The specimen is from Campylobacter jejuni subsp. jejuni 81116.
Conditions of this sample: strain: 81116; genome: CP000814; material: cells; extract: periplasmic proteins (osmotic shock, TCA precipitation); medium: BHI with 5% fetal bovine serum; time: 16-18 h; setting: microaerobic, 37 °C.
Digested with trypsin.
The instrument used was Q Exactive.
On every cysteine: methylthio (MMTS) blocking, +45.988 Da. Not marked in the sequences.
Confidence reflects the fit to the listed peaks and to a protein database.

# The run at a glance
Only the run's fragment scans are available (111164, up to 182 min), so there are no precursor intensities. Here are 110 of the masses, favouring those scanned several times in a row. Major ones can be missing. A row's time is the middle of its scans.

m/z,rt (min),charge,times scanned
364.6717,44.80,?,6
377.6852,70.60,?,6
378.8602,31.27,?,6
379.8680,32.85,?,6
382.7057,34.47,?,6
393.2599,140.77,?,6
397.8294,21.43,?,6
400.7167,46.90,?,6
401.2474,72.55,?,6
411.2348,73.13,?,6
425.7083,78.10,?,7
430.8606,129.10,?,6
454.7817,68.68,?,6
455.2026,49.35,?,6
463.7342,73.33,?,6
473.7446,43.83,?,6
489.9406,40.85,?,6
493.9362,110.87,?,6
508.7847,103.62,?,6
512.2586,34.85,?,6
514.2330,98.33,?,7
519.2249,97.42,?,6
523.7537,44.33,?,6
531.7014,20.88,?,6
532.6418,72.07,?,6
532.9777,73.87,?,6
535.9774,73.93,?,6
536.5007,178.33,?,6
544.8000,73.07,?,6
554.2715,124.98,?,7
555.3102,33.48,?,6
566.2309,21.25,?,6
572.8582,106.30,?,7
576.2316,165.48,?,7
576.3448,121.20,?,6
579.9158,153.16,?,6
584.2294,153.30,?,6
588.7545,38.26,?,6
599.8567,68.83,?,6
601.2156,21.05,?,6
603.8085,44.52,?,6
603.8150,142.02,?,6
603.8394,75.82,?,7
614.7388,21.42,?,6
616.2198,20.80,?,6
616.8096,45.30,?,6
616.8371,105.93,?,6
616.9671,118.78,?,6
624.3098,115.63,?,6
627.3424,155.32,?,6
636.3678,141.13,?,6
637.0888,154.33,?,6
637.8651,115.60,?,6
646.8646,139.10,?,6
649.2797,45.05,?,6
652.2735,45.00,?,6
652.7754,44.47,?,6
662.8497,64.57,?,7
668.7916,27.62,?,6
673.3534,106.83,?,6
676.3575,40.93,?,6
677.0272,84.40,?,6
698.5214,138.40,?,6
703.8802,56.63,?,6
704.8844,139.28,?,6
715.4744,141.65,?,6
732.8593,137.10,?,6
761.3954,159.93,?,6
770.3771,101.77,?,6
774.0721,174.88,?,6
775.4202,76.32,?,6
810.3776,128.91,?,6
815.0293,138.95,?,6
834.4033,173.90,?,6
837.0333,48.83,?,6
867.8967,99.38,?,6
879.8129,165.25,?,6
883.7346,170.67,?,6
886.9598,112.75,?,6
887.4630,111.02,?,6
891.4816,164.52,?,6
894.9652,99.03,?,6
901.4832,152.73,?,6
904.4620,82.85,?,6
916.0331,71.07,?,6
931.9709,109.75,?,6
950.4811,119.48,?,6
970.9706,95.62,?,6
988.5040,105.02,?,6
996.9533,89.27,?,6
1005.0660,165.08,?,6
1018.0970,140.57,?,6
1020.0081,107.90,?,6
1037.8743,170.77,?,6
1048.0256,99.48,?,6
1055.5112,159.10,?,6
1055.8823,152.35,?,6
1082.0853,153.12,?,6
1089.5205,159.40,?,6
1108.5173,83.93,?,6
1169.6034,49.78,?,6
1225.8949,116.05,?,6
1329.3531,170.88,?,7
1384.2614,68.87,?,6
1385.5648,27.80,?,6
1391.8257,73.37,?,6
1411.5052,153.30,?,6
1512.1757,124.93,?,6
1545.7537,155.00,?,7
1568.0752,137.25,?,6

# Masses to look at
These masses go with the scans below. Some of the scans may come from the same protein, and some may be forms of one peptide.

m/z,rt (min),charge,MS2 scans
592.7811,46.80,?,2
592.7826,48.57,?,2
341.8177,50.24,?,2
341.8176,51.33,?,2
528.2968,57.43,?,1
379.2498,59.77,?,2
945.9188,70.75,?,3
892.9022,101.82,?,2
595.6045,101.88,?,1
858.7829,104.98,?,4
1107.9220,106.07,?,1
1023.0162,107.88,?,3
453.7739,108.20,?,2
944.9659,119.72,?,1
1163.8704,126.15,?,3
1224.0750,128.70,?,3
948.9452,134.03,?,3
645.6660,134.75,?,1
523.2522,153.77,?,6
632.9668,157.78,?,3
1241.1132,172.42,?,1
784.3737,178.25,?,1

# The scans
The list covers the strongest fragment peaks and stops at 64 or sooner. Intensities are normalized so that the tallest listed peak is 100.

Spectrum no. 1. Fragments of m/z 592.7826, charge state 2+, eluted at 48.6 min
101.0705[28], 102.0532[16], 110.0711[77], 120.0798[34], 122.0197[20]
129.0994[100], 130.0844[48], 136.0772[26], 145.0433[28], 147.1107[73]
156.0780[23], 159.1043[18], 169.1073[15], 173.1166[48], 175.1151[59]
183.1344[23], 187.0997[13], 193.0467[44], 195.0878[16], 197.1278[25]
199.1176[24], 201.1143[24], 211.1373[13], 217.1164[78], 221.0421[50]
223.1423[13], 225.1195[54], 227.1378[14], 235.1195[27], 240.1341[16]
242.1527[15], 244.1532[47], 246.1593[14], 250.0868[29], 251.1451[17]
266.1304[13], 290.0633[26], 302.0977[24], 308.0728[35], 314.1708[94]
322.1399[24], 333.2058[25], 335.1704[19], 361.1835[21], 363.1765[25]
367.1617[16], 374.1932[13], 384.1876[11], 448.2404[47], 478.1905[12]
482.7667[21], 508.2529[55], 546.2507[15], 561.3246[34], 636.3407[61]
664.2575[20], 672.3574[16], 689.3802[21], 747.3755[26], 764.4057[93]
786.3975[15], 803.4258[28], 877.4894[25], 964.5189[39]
Candidates:
1. CASIQKFGER (tentative)
2. CASLQKFGER (tentative)
I/L variants: identical fragment masses.
Protein: Albumin (ALB, P02769, Bos taurus), a common contaminant
Fragment annotation for the first candidate:
m/z 361.18: y3
m/z 508.25: y4
m/z 636.34: y5
m/z 764.41: y6
m/z 877.49: y7
m/z 964.52: y8
m/z 482.77: y8++
m/z 221.04: b2
m/z 308.07: b3
m/z 747.38: y6-NH3
m/z 374.19: y6-NH3++
m/z 290.06: b3-H2O
m/z 193.05: a2
m/z 101.07: immonium Q
m/z 120.08: immonium F

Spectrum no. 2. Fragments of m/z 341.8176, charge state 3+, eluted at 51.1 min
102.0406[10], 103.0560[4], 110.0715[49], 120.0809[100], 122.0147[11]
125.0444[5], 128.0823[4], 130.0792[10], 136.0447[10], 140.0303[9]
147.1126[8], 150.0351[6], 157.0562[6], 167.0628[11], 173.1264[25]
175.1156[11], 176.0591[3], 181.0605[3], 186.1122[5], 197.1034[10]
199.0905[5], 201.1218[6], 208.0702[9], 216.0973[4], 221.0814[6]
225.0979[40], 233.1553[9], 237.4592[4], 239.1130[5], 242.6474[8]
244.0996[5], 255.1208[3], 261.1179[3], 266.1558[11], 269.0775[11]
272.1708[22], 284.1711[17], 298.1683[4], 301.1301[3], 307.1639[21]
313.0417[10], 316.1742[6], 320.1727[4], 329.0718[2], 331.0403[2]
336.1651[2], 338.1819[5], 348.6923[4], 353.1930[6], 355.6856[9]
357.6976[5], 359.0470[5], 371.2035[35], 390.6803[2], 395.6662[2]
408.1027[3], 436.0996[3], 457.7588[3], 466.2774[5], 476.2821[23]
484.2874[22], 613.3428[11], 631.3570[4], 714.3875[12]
Candidates:
1. NECFLSHK (confident)
Protein: Albumin (ALB, P02769, Bos taurus), a common contaminant
Fragment annotation:
m/z 147.11: y1
m/z 284.17: y2
m/z 371.20: y3
m/z 484.29: y4
m/z 242.65: y4++
m/z 631.36: y5
m/z 390.68: y6++
m/z 353.19: y3-H2O
m/z 466.28: y4-H2O
m/z 613.34: y5-H2O
m/z 216.10: a2
m/z 320.17: internal LSH-H2O
m/z 338.18: internal LSH
m/z 110.07: immonium H
m/z 120.08: immonium F

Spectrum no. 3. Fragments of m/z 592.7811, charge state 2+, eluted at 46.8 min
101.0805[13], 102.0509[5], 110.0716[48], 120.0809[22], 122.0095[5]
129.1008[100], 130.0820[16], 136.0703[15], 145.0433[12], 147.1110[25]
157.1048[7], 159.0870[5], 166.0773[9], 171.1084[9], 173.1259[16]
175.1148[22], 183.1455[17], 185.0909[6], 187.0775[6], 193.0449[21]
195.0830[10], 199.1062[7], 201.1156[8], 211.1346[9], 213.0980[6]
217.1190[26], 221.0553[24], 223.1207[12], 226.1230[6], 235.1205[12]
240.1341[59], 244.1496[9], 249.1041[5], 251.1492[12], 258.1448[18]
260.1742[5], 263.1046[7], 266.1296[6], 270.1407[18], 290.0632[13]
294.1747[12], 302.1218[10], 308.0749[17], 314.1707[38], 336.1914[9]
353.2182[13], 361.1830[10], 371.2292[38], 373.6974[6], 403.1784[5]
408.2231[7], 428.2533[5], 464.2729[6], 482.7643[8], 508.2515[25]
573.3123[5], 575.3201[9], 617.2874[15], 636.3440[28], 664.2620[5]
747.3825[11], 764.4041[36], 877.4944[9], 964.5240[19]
Candidates:
1. CASIQKFGER (tentative)
2. CASLQKFGER (tentative)
I/L variants: identical fragment masses.
Protein: Albumin (ALB, P02769, Bos taurus), a common contaminant
Fragment annotation for the first candidate:
m/z 361.18: y3
m/z 508.25: y4
m/z 636.34: y5
m/z 764.40: y6
m/z 877.49: y7
m/z 964.52: y8
m/z 482.76: y8++
m/z 308.07: b3
m/z 747.38: y6-NH3
m/z 373.70: y6-H2O++
m/z 290.06: b3-H2O
m/z 122.01: a1
m/z 193.04: a2
m/z 120.08: immonium F

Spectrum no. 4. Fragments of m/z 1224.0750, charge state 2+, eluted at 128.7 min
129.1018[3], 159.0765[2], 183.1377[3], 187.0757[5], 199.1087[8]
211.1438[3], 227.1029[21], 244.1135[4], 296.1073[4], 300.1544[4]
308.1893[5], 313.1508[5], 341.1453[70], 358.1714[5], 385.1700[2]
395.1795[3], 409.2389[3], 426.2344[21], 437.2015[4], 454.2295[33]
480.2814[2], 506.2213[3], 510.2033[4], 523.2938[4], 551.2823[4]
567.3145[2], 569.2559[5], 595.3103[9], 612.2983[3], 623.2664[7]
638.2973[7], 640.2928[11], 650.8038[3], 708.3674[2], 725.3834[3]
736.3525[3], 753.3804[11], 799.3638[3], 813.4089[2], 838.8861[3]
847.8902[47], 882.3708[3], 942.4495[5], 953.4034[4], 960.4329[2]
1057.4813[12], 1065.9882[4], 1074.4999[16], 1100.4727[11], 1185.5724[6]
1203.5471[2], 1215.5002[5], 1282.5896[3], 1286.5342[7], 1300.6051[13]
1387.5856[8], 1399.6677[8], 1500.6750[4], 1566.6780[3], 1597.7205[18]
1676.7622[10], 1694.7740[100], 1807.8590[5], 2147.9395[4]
Candidates:
1. DAIPENLPPLTADFAEDKDVCK (confident)
Protein: Albumin (ALB, P02769, Bos taurus), a common contaminant
Fragment annotation:
m/z 296.11: y2
m/z 395.18: y3
m/z 510.20: y4
m/z 638.30: y5
m/z 882.37: y7
m/z 953.40: y8
m/z 1100.47: y9
m/z 1215.50: y10
m/z 1286.53: y11
m/z 1387.59: y12
m/z 1500.68: y13
m/z 1597.72: y14
m/z 799.36: y14++
m/z 1694.77: y15
m/z 847.89: y15++
m/z 1807.86: y16
m/z 1074.50: y19++
m/z 300.15: b3
m/z 640.29: b6
m/z 753.38: b7
m/z 129.10: y1-H2O
m/z 1676.76: y15-H2O
m/z 838.89: y15-H2O++
m/z 1065.99: y19-NH3++
m/z 623.27: b6-NH3
m/z 736.35: b7-NH3
m/z 159.08: a2
m/z 612.30: a6
m/z 725.38: a7
m/z 199.11: internal PE-CO
m/z 211.14: internal IP
m/z 227.10: internal PE
m/z 341.15: internal PEN
m/z 454.23: internal IPEN
m/z 480.28: internal PPLTA
m/z 551.28: internal PENLP
m/z 595.31: internal PPLTAD

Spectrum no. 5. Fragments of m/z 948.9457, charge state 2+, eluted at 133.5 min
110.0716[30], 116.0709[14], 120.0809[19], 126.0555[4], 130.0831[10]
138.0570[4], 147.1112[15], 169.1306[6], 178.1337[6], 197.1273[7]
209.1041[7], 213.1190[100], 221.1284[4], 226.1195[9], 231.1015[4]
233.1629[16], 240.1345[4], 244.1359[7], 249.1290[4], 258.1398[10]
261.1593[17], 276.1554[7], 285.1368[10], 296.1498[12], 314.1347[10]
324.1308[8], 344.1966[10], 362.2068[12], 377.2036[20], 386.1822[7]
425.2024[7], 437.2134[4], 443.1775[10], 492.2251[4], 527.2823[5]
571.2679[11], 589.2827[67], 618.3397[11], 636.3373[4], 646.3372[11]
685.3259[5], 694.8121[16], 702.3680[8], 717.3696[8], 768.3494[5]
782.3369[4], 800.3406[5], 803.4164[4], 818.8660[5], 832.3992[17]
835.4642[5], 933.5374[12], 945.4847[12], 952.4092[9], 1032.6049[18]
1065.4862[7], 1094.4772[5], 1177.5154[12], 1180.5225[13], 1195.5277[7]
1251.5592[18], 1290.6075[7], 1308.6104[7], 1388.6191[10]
Candidates:
1. LFTFHADICTLPDTEK (confident)
Protein: Albumin (ALB, P02769, Bos taurus), a common contaminant
Fragment annotation:
m/z 147.11: y1
m/z 276.16: y2
m/z 377.20: y3
m/z 492.23: y4
m/z 589.28: y5
m/z 702.37: y6
m/z 803.42: y7
m/z 952.41: y8
m/z 1065.49: y9
m/z 1180.52: y10
m/z 1251.56: y11
m/z 1388.62: y12
m/z 694.81: y12++
m/z 768.35: y13++
m/z 818.87: y14++
m/z 261.16: b2
m/z 362.21: b3
m/z 646.34: b5
m/z 717.37: b6
m/z 832.40: b7
m/z 945.48: b8
m/z 1094.48: b9
m/z 1195.53: b10
m/z 1308.61: b11
m/z 571.27: y5-H2O
m/z 344.20: b3-H2O
m/z 1177.52: b10-H2O
m/z 1290.61: b11-H2O
m/z 233.16: a2
m/z 618.34: a5
m/z 209.10: internal HA
m/z 285.14: internal FH
m/z 314.13: internal PDT
m/z 324.13: internal HAD
m/z 386.18: internal TFH
m/z 437.21: internal HADI
m/z 443.18: internal PDTE
m/z 110.07: immonium H
m/z 120.08: immonium F

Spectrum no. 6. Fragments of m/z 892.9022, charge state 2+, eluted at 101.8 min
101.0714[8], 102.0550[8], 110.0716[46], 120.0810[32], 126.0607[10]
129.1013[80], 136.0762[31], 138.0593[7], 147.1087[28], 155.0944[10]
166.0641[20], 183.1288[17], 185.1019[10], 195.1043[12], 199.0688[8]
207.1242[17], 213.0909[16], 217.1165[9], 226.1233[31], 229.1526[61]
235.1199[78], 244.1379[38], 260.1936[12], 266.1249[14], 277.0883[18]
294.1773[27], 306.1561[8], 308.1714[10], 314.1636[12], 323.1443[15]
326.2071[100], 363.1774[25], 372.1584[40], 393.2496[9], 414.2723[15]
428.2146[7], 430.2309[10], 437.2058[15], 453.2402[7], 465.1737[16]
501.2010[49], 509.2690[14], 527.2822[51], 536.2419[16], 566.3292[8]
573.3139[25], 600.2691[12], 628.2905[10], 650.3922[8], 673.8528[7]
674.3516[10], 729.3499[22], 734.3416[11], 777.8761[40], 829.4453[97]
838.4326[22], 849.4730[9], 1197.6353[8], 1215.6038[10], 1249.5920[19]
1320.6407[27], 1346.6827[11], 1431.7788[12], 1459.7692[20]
Candidates:
1. DDPHACYSTVFDKLK (fairly confident)
Protein: Albumin (ALB, P02769, Bos taurus), a common contaminant
Fragment annotation:
m/z 260.19: y2
m/z 650.39: y5
m/z 1249.59: y10
m/z 1320.64: y11
m/z 729.35: y12++
m/z 777.88: y13++
m/z 465.17: b4
m/z 129.10: y1-H2O
m/z 110.07: immonium H
m/z 120.08: immonium F
m/z 136.08: immonium Y

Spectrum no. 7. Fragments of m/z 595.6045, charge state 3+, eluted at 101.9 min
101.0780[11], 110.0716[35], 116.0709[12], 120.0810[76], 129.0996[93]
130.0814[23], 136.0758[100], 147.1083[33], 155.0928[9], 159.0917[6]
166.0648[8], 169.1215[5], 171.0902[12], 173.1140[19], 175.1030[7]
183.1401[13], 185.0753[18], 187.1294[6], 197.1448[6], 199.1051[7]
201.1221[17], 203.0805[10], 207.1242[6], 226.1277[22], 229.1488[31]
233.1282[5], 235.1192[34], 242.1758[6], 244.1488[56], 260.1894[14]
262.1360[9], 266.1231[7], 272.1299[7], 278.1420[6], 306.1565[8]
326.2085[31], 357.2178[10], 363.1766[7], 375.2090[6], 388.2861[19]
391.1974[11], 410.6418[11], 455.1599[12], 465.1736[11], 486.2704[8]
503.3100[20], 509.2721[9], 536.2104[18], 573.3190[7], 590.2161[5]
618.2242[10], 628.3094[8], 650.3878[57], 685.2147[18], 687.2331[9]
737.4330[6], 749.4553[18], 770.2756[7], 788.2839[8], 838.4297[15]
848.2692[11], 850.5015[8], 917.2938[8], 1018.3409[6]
Candidates:
1. DDPHACYSTVFDKLK (confident)
Protein: Albumin (ALB, P02769, Bos taurus), a common contaminant
Fragment annotation:
m/z 650.39: y5
m/z 749.46: y6
m/z 850.50: y7
m/z 465.17: b4
m/z 536.21: b5
m/z 848.27: b7
m/z 917.29: b8-H2O
m/z 1018.34: b9-H2O
m/z 306.16: internal PHA
m/z 391.20: internal FDK
m/z 110.07: immonium H
m/z 120.08: immonium F
m/z 136.08: immonium Y

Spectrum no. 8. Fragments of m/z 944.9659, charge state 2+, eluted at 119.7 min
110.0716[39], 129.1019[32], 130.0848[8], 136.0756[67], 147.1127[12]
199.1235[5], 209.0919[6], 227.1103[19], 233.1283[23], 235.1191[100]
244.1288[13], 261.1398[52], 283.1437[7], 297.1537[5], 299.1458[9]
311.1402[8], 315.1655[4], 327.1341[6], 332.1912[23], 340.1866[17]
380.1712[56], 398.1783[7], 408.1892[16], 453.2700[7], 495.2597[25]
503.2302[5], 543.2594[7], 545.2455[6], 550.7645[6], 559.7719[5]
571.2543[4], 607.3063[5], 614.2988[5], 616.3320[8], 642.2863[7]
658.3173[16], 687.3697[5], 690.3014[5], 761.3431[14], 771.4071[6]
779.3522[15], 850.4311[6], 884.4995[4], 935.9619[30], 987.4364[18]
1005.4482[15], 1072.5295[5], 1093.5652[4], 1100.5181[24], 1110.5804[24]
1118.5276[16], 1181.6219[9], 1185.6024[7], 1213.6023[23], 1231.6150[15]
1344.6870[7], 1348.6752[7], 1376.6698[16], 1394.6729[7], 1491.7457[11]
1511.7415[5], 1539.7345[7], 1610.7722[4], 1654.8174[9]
Candidates:
1. HPYFYAPELLYYANK (confident)
Protein: Albumin (ALB, P02769, Bos taurus), a common contaminant
Fragment annotation:
m/z 147.11: y1
m/z 332.19: y3
m/z 495.26: y4
m/z 658.32: y5
m/z 771.41: y6
m/z 884.50: y7
m/z 1110.58: y9
m/z 1181.62: y10
m/z 1344.69: y11
m/z 1491.75: y12
m/z 1654.82: y13
m/z 235.12: b2
m/z 398.18: b3
m/z 545.25: b4
m/z 779.35: b6
m/z 1005.45: b8
m/z 503.23: b8++
m/z 1118.53: b9
m/z 559.77: b9++
m/z 1231.62: b10
m/z 1394.67: b11
m/z 129.10: y1-H2O
m/z 130.08: y1-NH3
m/z 244.13: y2-NH3
m/z 315.17: y3-NH3
m/z 1093.57: y9-NH3
m/z 380.17: b3-H2O
m/z 690.30: b5-H2O
m/z 761.34: b6-H2O
m/z 987.44: b8-H2O
m/z 1100.52: b9-H2O
m/z 550.76: b9-H2O++
m/z 1213.60: b10-H2O
m/z 607.31: b10-H2O++
m/z 1376.67: b11-H2O
m/z 1539.73: b12-H2O
m/z 1610.77: b13-H2O
m/z 935.96: precursor-H2O++
m/z 283.14: internal YF-CO
m/z 311.14: internal YF
m/z 327.13: internal YY
m/z 340.19: internal PEL
m/z 408.19: internal PYF
m/z 453.27: internal PELL
m/z 571.25: internal PYFY
m/z 616.33: internal PELLY
m/z 110.07: immonium H
m/z 136.08: immonium Y

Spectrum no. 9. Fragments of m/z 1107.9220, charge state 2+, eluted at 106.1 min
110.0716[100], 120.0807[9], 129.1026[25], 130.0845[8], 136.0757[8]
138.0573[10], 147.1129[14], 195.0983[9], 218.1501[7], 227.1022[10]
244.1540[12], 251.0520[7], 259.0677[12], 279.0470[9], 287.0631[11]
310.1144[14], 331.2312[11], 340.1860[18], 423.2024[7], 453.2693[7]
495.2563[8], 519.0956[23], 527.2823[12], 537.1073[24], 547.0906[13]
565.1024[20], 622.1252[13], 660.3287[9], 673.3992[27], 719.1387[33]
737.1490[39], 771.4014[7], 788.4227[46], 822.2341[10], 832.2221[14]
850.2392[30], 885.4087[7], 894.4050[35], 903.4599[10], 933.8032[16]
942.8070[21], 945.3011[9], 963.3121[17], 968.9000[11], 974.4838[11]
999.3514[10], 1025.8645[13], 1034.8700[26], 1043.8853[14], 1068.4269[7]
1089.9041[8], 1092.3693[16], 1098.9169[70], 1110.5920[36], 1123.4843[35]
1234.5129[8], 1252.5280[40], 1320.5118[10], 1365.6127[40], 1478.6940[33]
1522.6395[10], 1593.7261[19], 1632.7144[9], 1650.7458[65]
Candidates:
1. ECCHGDLLECADDRADLAK (confident)
Protein: Albumin (ALB, P02769, Bos taurus), a common contaminant
Fragment annotation:
m/z 147.11: y1
m/z 218.15: y2
m/z 331.23: y3
m/z 673.40: y6
m/z 788.42: y7
m/z 903.46: y8
m/z 974.48: y9
m/z 1123.48: y10
m/z 1252.53: y11
m/z 1365.61: y12
m/z 1478.69: y13
m/z 1593.73: y14
m/z 1650.75: y15
m/z 894.41: y16++
m/z 968.90: y17++
m/z 279.05: b2
m/z 565.10: b4
m/z 622.13: b5
m/z 737.15: b6
m/z 850.24: b7
m/z 963.31: b8
m/z 1092.37: b9
m/z 942.81: b16++
m/z 999.35: b17++
m/z 1034.87: b18++
m/z 129.10: y1-H2O
m/z 130.08: y1-NH3
m/z 771.40: y7-NH3
m/z 1234.51: y11-H2O
m/z 1632.71: y15-H2O
m/z 885.41: y16-H2O++
m/z 547.09: b4-H2O
m/z 719.14: b6-H2O
m/z 832.22: b7-H2O
m/z 945.30: b8-H2O
m/z 933.80: b16-H2O++
m/z 1025.86: b18-H2O++
m/z 251.05: a2
m/z 537.11: a4
m/z 822.23: a7
m/z 1098.92: precursor-H2O++
m/z 259.07: internal CH-CO
m/z 287.06: internal CH
m/z 310.11: internal HGD
m/z 110.07: immonium H

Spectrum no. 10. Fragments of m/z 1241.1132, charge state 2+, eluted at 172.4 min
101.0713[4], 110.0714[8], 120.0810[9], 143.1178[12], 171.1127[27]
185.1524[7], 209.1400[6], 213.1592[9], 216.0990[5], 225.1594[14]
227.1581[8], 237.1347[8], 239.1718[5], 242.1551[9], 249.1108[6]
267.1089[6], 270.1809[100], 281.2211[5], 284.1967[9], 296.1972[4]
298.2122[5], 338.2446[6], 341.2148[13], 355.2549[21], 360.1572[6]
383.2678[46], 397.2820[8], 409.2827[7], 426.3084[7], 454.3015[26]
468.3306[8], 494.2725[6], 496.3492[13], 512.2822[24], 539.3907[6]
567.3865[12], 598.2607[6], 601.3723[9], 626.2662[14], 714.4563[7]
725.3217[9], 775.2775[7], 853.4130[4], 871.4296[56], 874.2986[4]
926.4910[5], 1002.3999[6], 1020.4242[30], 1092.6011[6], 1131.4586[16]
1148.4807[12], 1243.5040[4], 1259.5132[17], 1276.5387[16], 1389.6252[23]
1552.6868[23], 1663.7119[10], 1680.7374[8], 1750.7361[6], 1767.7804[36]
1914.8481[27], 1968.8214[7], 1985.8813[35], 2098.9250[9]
Candidates:
1. GLVLIAFSQYLQQCPFDEHVK (confident)
Protein: Albumin (ALB, P02769, Bos taurus), a common contaminant
Fragment annotation:
m/z 512.28: y4
m/z 871.43: y7
m/z 1020.42: y8
m/z 1148.48: y9
m/z 1276.54: y10
m/z 1389.63: y11
m/z 1552.69: y12
m/z 1680.74: y13
m/z 1767.78: y14
m/z 1914.85: y15
m/z 1985.88: y16
m/z 171.11: b2
m/z 270.18: b3
m/z 383.27: b4
m/z 496.35: b5
m/z 567.39: b6
m/z 714.46: b7
m/z 1092.60: b10
m/z 494.27: y4-H2O
m/z 853.41: y7-H2O
m/z 1131.46: y9-NH3
m/z 1259.51: y10-NH3
m/z 1663.71: y13-NH3
m/z 1750.74: y14-NH3
m/z 143.12: a2
m/z 539.39: a6
m/z 209.14: internal HV-CO
m/z 213.16: internal LV
m/z 216.10: internal SQ
m/z 237.13: internal HV
m/z 267.11: internal EH
m/z 298.21: internal LIA
m/z 360.16: internal PFD
m/z 397.28: internal VLIA
m/z 725.32: internal PFDEHV
m/z 101.07: immonium Q
m/z 110.07: immonium H
m/z 120.08: immonium F

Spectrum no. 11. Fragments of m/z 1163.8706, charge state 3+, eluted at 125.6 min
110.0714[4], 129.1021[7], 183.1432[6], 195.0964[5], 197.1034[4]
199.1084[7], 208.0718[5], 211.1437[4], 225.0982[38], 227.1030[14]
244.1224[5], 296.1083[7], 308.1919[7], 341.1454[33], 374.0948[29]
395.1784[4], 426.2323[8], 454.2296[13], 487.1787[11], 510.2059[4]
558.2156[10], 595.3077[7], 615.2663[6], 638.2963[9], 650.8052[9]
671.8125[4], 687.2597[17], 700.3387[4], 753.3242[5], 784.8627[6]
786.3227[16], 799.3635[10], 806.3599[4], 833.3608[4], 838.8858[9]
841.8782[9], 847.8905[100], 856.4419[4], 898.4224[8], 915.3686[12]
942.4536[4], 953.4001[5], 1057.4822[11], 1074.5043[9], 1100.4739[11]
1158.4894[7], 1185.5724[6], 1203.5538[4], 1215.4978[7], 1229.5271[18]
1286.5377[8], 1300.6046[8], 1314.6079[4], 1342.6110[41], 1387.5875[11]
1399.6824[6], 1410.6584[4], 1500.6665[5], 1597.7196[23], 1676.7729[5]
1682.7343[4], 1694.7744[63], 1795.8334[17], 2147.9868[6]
Relative to scan 4, this peptide measures about 1042.45 Da heavier. The peaks in common include that scan's y11, y12, y13, y14, y14++, y15, y15++ and y19++. Shifted by that mass: scan 4's b3 to 1342.61 (b12 here), b6 to 1682.73 (b15 here), b7 to 1795.83 (b16 here).
Candidates:
1. SHCIAEVEKDAIPENLPPLTADFAEDKDVCK (confident)
Protein: Albumin (ALB, P02769, Bos taurus), a common contaminant
Fragment annotation:
m/z 296.11: y2
m/z 395.18: y3
m/z 510.21: y4
m/z 638.30: y5
m/z 753.32: y6
m/z 953.40: y8
m/z 1100.47: y9
m/z 1215.50: y10
m/z 1286.54: y11
m/z 1387.59: y12
m/z 1500.67: y13
m/z 1597.72: y14
m/z 799.36: y14++
m/z 1694.77: y15
m/z 847.89: y15++
m/z 2147.99: y19
m/z 1074.50: y19++
m/z 225.10: b2
m/z 374.09: b3
m/z 487.18: b4
m/z 558.22: b5
m/z 687.26: b6
m/z 786.32: b7
m/z 915.37: b8
m/z 1158.49: b10
m/z 1229.53: b11
m/z 615.27: b11++
m/z 1342.61: b12
m/z 671.81: b12++
m/z 784.86: b14++
m/z 1682.73: b15
m/z 841.88: b15++
m/z 1795.83: b16
m/z 898.42: b16++
m/z 129.10: y1-H2O
m/z 1676.77: y15-H2O
m/z 838.89: y15-H2O++
m/z 833.36: b15-NH3++
m/z 197.10: a2
m/z 1314.61: a12
m/z 199.11: internal PE-CO
m/z 211.14: internal IP
m/z 227.10: internal PE
m/z 341.15: internal PEN
m/z 454.23: internal IPEN
m/z 595.31: internal PPLTAD
m/z 110.07: immonium H

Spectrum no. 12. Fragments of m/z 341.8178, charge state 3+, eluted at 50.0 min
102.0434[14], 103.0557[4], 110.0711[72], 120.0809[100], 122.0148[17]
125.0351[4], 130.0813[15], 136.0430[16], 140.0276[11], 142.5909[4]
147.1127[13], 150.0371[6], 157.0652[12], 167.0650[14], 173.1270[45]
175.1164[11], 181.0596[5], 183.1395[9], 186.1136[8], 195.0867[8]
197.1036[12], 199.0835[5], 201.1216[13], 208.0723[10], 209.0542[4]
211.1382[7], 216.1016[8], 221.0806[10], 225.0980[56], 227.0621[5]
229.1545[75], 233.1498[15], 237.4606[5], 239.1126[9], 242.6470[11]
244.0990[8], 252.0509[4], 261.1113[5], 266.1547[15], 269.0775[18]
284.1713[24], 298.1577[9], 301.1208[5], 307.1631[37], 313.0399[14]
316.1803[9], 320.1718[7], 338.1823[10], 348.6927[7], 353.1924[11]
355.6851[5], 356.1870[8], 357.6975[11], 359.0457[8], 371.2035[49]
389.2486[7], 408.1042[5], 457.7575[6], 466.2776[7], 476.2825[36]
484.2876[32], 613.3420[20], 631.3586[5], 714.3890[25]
Same precursor as scan 2. Recurring here: scan 2's y1, y2, y3, y4, y4++ and y5.
Candidates:
1. NECFLSHK (confident)
Protein: Albumin (ALB, P02769, Bos taurus), a common contaminant
Fragment annotation:
m/z 147.11: y1
m/z 284.17: y2
m/z 142.59: y2++
m/z 371.20: y3
m/z 484.29: y4
m/z 242.65: y4++
m/z 631.36: y5
m/z 316.18: y5++
m/z 353.19: y3-H2O
m/z 466.28: y4-H2O
m/z 613.34: y5-H2O
m/z 320.17: internal LSH-H2O
m/z 338.18: internal LSH
m/z 110.07: immonium H
m/z 120.08: immonium F

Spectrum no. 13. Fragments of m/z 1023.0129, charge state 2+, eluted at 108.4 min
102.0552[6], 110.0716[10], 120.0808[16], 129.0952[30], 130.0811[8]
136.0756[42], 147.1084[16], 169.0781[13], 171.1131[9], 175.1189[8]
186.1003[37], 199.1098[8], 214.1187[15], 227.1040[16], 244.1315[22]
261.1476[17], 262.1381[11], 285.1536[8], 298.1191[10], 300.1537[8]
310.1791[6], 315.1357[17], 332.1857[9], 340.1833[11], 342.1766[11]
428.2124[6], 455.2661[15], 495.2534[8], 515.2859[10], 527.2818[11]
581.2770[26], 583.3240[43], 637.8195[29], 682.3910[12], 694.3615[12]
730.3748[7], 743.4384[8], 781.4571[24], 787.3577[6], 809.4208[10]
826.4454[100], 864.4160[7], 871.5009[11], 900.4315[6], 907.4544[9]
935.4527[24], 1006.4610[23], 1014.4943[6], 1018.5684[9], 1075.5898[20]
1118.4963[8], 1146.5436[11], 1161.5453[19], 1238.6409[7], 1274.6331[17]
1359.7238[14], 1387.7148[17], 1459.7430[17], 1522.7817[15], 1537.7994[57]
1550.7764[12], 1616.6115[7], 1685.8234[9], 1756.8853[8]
Against scan 8, the neutral mass is about 156.09 Da heavier. Shared peaks include scan 8's y4. Moved by the same mass, divided by the ion's charge: scan 8's b6 to 935.45 (b7 here), b8 to 1161.55 (b9 here), b8++ to 581.28 (b9++ here), b9 to 1274.63 (b10 here), b9++ to 637.82 (b10++ here).
Candidates:
1. RHPYFYAPELLYYANK (fairly confident)
Protein: Albumin (ALB, P02769, Bos taurus), a common contaminant
Fragment annotation:
m/z 495.25: y4
m/z 864.42: b6
m/z 935.45: b7
m/z 1161.55: b9
m/z 581.28: b9++
m/z 1274.63: b10
m/z 637.82: b10++
m/z 1387.71: b11
m/z 694.36: b11++
m/z 1550.78: b12
m/z 244.13: y2-NH3
m/z 907.45: a7
m/z 1359.72: a11
m/z 1522.78: a12
m/z 102.06: immonium E
m/z 110.07: immonium H
m/z 120.08: immonium F
m/z 136.08: immonium Y

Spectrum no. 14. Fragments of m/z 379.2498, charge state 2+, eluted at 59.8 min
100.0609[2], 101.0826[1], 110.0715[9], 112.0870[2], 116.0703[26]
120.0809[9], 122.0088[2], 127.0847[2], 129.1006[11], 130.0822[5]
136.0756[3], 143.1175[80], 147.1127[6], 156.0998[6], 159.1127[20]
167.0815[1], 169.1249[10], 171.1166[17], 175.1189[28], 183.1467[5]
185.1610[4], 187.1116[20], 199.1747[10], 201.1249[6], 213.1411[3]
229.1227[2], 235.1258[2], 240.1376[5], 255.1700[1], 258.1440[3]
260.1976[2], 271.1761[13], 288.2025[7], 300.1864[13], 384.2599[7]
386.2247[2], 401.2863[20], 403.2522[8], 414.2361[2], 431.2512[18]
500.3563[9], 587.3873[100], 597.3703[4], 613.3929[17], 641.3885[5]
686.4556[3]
Candidates:
1. AVSVLLR (fairly confident)
2. AVSVILR (doubtful)
I/L variants: identical fragment masses.
Protein: Albumin (ALB, P02769, Bos taurus), a common contaminant
Fragment annotation for the first candidate:
m/z 175.12: y1
m/z 288.20: y2
m/z 401.29: y3
m/z 500.36: y4
m/z 587.39: y5
m/z 686.46: y6
m/z 258.14: b3
m/z 271.18: y2-NH3
m/z 384.26: y3-NH3
m/z 240.14: b3-H2O
m/z 143.12: a2
m/z 112.09: immonium R-NH3

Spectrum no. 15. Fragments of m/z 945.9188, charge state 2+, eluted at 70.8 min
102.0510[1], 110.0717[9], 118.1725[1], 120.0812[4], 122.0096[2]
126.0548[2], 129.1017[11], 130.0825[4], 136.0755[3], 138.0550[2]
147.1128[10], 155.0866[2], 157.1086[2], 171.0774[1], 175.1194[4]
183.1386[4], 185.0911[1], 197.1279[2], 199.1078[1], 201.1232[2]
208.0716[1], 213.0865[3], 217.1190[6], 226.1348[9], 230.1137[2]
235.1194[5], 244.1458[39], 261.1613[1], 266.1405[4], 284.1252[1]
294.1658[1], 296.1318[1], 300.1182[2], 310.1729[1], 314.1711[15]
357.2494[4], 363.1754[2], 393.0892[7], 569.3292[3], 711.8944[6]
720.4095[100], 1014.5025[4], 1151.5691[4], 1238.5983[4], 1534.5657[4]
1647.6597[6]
Against scan 12, the neutral mass is about 867.39 Da heavier. The peaks in common include scan 12's y1. Shifted by that mass: scan 12's y2 to 1151.57 (y10 here), y3 to 1238.60 (y11 here).
Candidates:
1. NECFLSHKDDSPDLPK (confident)
Protein: Albumin (ALB, P02769, Bos taurus), a common contaminant
Fragment annotation:
m/z 147.11: y1
m/z 357.25: y3
m/z 569.33: y5
m/z 1014.50: y9
m/z 1151.57: y10
m/z 1238.60: y11
m/z 393.09: b3
m/z 129.10: y1-H2O
m/z 110.07: immonium H
m/z 120.08: immonium F

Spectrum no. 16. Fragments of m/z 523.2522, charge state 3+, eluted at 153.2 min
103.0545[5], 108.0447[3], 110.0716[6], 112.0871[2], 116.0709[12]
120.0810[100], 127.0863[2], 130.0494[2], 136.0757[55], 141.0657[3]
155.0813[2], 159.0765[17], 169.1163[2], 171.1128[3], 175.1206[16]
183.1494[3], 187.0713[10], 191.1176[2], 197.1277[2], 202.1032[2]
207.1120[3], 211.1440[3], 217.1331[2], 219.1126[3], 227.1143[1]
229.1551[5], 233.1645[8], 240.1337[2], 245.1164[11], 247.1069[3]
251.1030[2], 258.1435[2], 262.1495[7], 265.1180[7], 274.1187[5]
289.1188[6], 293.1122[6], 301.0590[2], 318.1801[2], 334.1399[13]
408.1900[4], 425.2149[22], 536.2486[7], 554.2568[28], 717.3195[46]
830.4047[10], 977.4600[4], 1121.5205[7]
Candidates:
1. DAFLGSFLYEYSR (confident)
Protein: Albumin (ALB, P02769, Bos taurus), a common contaminant
Fragment annotation:
m/z 175.12: y1
m/z 262.15: y2
m/z 425.21: y3
m/z 554.26: y4
m/z 717.32: y5
m/z 830.40: y6
m/z 1121.52: y9
m/z 187.07: b2
m/z 334.14: b3
m/z 408.19: y3-NH3
m/z 536.25: y4-H2O
m/z 159.08: a2
m/z 171.11: internal LG
m/z 191.12: internal AF-CO
m/z 219.11: internal AF
m/z 240.13: internal LGS-H2O
m/z 251.10: internal YS
m/z 258.14: internal LGS
m/z 265.12: internal YE-CO
m/z 293.11: internal YE
m/z 318.18: internal FLG
m/z 112.09: immonium R-NH3
m/z 120.08: immonium F
m/z 136.08: immonium Y

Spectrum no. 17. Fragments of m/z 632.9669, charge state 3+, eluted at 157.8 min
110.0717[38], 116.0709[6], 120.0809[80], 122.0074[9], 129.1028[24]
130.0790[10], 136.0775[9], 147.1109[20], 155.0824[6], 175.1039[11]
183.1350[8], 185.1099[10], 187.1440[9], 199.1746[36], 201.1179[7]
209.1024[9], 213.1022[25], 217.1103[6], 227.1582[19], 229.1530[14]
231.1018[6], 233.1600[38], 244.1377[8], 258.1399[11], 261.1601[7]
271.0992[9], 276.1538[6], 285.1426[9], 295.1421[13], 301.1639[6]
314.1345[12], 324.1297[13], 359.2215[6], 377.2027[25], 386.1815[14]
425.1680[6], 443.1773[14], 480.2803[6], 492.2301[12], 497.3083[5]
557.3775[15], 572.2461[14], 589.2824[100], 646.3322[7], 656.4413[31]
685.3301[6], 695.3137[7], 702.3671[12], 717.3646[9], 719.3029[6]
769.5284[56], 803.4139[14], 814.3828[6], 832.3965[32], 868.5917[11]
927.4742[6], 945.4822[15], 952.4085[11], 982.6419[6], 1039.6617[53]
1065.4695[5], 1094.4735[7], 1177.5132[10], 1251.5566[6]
The same neutral mass as scan 5, at another charge, but 24 min later. Shared peaks include that scan's y2, y3, y4, y5, y6, y7, y8 and y11.
Candidates:
1. LFTFHADICTLPDTEK (confident)
Protein: Albumin (ALB, P02769, Bos taurus), a common contaminant
Fragment annotation:
m/z 147.11: y1
m/z 276.15: y2
m/z 377.20: y3
m/z 492.23: y4
m/z 589.28: y5
m/z 295.14: y5++
m/z 702.37: y6
m/z 803.41: y7
m/z 952.41: y8
m/z 1251.56: y11
m/z 261.16: b2
m/z 646.33: b5
m/z 717.36: b6
m/z 832.40: b7
m/z 945.48: b8
m/z 1094.47: b9
m/z 129.10: y1-H2O
m/z 258.14: y2-H2O
m/z 572.25: y5-NH3
m/z 685.33: y6-NH3
m/z 814.38: b7-H2O
m/z 927.47: b8-H2O
m/z 1177.51: b10-H2O
m/z 209.10: internal HA
m/z 314.13: internal PDT
m/z 324.13: internal HAD
m/z 386.18: internal TFH
m/z 443.18: internal PDTE
m/z 110.07: immonium H
m/z 120.08: immonium F

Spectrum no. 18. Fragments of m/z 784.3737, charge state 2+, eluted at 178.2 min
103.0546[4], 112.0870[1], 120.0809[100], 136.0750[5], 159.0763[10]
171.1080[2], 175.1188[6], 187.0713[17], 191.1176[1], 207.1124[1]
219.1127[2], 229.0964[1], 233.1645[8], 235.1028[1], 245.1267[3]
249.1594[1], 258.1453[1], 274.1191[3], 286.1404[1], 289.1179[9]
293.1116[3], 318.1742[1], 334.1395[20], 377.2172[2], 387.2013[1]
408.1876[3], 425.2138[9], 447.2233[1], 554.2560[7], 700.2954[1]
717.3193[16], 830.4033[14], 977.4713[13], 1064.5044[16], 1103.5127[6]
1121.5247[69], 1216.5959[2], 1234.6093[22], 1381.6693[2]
The same neutral mass as scan 16, at another charge, but 25 min later. The peaks in common include scan 16's b2, b3, y1, y3, y4, y5, y6 and y9.
Candidates:
1. DAFLGSFLYEYSR (confident)
Protein: Albumin (ALB, P02769, Bos taurus), a common contaminant
Fragment annotation:
m/z 175.12: y1
m/z 425.21: y3
m/z 554.26: y4
m/z 717.32: y5
m/z 830.40: y6
m/z 977.47: y7
m/z 1064.50: y8
m/z 1121.52: y9
m/z 1234.61: y10
m/z 1381.67: y11
m/z 187.07: b2
m/z 334.14: b3
m/z 447.22: b4
m/z 245.13: y2-NH3
m/z 408.19: y3-NH3
m/z 700.30: y5-NH3
m/z 1103.51: y9-H2O
m/z 1216.60: y10-H2O
m/z 159.08: a2
m/z 191.12: internal AF-CO
m/z 219.11: internal AF
m/z 258.15: internal LGS
m/z 293.11: internal YE
m/z 112.09: immonium R-NH3
m/z 120.08: immonium F
m/z 136.08: immonium Y

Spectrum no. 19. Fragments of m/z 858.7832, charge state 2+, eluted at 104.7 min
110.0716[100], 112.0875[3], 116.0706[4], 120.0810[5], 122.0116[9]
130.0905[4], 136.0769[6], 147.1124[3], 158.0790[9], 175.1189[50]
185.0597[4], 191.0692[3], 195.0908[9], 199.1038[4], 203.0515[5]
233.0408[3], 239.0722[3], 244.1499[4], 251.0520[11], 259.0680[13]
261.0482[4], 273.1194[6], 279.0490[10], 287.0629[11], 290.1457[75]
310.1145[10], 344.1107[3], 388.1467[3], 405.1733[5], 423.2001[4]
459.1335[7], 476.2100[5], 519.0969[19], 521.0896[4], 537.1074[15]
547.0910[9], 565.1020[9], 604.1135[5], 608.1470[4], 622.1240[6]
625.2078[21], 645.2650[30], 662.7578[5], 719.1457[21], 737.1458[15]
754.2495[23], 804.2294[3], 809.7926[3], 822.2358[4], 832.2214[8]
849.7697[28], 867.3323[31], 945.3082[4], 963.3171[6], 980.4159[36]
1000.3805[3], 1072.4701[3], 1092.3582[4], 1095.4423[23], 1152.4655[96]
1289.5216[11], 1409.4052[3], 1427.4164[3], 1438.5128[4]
Against scan 9, this peptide measures about 498.28 Da lighter. Shared peaks include that scan's b2, b4, b5, b6, b8 and b9. Moved by the same mass: that scan's y6 to 175.12 (y1 here), y7 to 290.15 (y2 here), y8 to 405.17 (y3 here), y9 to 476.21 (y4 here), y10 to 625.21 (y5 here).
Candidates:
1. ECCHGDLLECADDR (confident)
Protein: Albumin (ALB, P02769, Bos taurus), a common contaminant
Fragment annotation:
m/z 175.12: y1
m/z 290.15: y2
m/z 405.17: y3
m/z 476.21: y4
m/z 625.21: y5
m/z 754.25: y6
m/z 867.33: y7
m/z 980.42: y8
m/z 1095.44: y9
m/z 1152.47: y10
m/z 1289.52: y11
m/z 645.27: y11++
m/z 1438.51: y12
m/z 279.05: b2
m/z 565.10: b4
m/z 622.12: b5
m/z 737.15: b6
m/z 963.32: b8
m/z 1092.36: b9
m/z 1427.42: b12
m/z 273.12: y2-NH3
m/z 388.15: y3-NH3
m/z 547.09: b4-H2O
m/z 604.11: b5-H2O
m/z 719.15: b6-H2O
m/z 832.22: b7-H2O
m/z 945.31: b8-H2O
m/z 1409.41: b12-H2O
m/z 251.05: a2
m/z 537.11: a4
m/z 849.77: precursor-H2O++
m/z 259.07: internal CH-CO
m/z 287.06: internal CH
m/z 310.11: internal HGD
m/z 423.20: internal HGDL
m/z 110.07: immonium H
m/z 112.09: immonium R-NH3

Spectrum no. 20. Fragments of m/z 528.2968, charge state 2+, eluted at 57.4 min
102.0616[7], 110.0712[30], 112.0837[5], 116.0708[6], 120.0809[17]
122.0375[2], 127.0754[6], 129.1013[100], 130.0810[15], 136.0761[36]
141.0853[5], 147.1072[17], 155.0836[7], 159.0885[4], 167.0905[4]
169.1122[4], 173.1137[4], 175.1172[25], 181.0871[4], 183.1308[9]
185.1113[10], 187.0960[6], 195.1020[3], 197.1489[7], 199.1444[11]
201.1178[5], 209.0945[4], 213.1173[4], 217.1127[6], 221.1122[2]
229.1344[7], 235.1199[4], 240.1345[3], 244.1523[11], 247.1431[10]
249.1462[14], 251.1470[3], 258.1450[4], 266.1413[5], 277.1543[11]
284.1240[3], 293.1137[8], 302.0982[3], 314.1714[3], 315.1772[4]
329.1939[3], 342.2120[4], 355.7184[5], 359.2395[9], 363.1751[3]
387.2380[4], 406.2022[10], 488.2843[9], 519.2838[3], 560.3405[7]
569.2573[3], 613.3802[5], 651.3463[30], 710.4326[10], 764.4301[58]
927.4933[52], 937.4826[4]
Candidates:
1. KYLYEIAR (confident)
Protein: Albumin (ALB, P02769, Bos taurus), a common contaminant
Fragment annotation:
m/z 175.12: y1
m/z 359.24: y3
m/z 488.28: y4
m/z 651.35: y5
m/z 764.43: y6
m/z 927.49: y7
m/z 342.21: y3-NH3
m/z 387.24: b3-H2O
m/z 314.17: internal EIA
m/z 519.28: internal LYEI
m/z 569.26: internal YLYE
m/z 136.08: immonium Y

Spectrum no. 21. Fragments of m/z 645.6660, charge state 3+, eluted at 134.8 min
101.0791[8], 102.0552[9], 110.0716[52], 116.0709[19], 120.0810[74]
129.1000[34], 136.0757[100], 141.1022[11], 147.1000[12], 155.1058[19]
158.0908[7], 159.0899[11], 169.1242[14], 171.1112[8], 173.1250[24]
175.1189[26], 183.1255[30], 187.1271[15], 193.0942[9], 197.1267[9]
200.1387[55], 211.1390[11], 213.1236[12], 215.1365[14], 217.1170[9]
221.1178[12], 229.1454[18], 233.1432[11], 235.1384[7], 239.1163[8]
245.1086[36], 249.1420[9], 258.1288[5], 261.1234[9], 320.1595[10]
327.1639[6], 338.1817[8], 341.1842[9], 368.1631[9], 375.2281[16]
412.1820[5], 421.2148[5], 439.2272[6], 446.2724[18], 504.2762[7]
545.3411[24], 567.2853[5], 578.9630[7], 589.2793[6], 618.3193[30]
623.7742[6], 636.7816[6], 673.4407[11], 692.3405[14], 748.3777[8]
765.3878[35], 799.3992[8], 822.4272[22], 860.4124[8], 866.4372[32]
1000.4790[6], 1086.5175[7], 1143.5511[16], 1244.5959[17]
Candidates:
1. SLHTLFGDELCKVASLR (confident)
Protein: Albumin (ALB, P02769, Bos taurus), a common contaminant
Fragment annotation:
m/z 175.12: y1
m/z 375.23: y3
m/z 446.27: y4
m/z 545.34: y5
m/z 673.44: y6
m/z 822.43: y7
m/z 692.34: y12++
m/z 799.40: y14++
m/z 578.96: y15+++
m/z 338.18: b3
m/z 439.23: b4
m/z 1000.48: b9
m/z 158.09: y1-NH3
m/z 421.21: b4-H2O
m/z 341.18: b6-H2O++
m/z 102.06: immonium E
m/z 110.07: immonium H
m/z 120.08: immonium F

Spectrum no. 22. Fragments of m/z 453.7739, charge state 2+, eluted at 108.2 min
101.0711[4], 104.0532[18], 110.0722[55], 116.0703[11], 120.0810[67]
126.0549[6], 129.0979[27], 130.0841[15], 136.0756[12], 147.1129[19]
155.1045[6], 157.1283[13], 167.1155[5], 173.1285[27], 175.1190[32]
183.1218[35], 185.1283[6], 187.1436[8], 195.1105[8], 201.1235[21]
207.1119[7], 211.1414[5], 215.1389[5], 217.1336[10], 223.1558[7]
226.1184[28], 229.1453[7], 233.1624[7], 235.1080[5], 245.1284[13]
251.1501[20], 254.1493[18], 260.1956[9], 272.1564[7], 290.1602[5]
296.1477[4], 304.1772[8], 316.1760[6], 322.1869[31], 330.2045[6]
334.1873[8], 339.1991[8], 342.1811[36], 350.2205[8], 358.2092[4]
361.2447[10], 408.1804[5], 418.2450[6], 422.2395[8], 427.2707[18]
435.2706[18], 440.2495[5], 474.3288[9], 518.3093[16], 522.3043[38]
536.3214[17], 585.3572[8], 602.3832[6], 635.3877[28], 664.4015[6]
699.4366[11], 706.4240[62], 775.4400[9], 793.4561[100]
Candidates:
1. ISALSFLR (confident)
Protein: U32 family peptidase (CHQ01_03085, A0A5Z1UMM0)
Fragment annotation:
m/z 175.12: y1
m/z 435.27: y3
m/z 522.30: y4
m/z 635.39: y5
m/z 706.42: y6
m/z 793.46: y7
m/z 201.12: b2
m/z 418.25: y3-NH3
m/z 775.44: y7-H2O
m/z 254.15: b3-H2O
m/z 173.13: a2
m/z 185.13: internal AL
m/z 207.11: internal SF-CO
m/z 235.11: internal SF
m/z 120.08: immonium F

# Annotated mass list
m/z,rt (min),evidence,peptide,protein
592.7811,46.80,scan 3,CASIQKFGER (I or L uncertain),"ALB of Bos taurus, a contaminant"
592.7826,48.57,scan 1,CASIQKFGER (I or L uncertain),"ALB of Bos taurus, a contaminant"
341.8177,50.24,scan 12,NECFLSHK,"ALB of Bos taurus, a contaminant"
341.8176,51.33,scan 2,NECFLSHK,"ALB of Bos taurus, a contaminant"
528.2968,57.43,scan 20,KYLYEIAR,"ALB of Bos taurus, a contaminant"
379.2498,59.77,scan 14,AVSVLLR,"ALB of Bos taurus, a contaminant"
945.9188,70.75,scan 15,NECFLSHKDDSPDLPK,"ALB of Bos taurus, a contaminant"
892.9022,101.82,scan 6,DDPHACYSTVFDKLK,"ALB of Bos taurus, a contaminant"
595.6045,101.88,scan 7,DDPHACYSTVFDKLK,"ALB of Bos taurus, a contaminant"
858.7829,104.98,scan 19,ECCHGDLLECADDR,"ALB of Bos taurus, a contaminant"
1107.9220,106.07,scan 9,ECCHGDLLECADDRADLAK,"ALB of Bos taurus, a contaminant"
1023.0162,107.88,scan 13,RHPYFYAPELLYYANK,"ALB of Bos taurus, a contaminant"
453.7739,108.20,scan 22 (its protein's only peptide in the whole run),ISALSFLR,U32 family peptidase (A0A5Z1UMM0) (rests on one peptide)
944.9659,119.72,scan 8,HPYFYAPELLYYANK,"ALB of Bos taurus, a contaminant"
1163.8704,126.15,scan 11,SHCIAEVEKDAIPENLPPLTADFAEDKDVCK,"ALB of Bos taurus, a contaminant"
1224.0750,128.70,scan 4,DAIPENLPPLTADFAEDKDVCK,"ALB of Bos taurus, a contaminant"
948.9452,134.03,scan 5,LFTFHADICTLPDTEK,"ALB of Bos taurus, a contaminant"
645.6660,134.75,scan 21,SLHTLFGDELCKVASLR,"ALB of Bos taurus, a contaminant"
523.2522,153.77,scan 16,DAFLGSFLYEYSR,"ALB of Bos taurus, a contaminant"
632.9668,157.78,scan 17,LFTFHADICTLPDTEK,"ALB of Bos taurus, a contaminant"
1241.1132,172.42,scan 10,GLVLIAFSQYLQQCPFDEHVK,"ALB of Bos taurus, a contaminant"
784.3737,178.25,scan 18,DAFLGSFLYEYSR,"ALB of Bos taurus, a contaminant"

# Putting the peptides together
- Scans 1, 2, 3, 4, 5, 6, 7, 8, 9, 10, 11, 12, 13, 14, 15, 16, 17, 18, 19, 20 and 21: 16 peptides of Albumin (ALB, P02769, Bos taurus), a common contaminant. These scans cover residues 45-65, 89-105, 123-138, 160-183, 223-232, 267-285, 310-340, 347-359, 365-371, 387-401 and 529-544 of its 607 residues.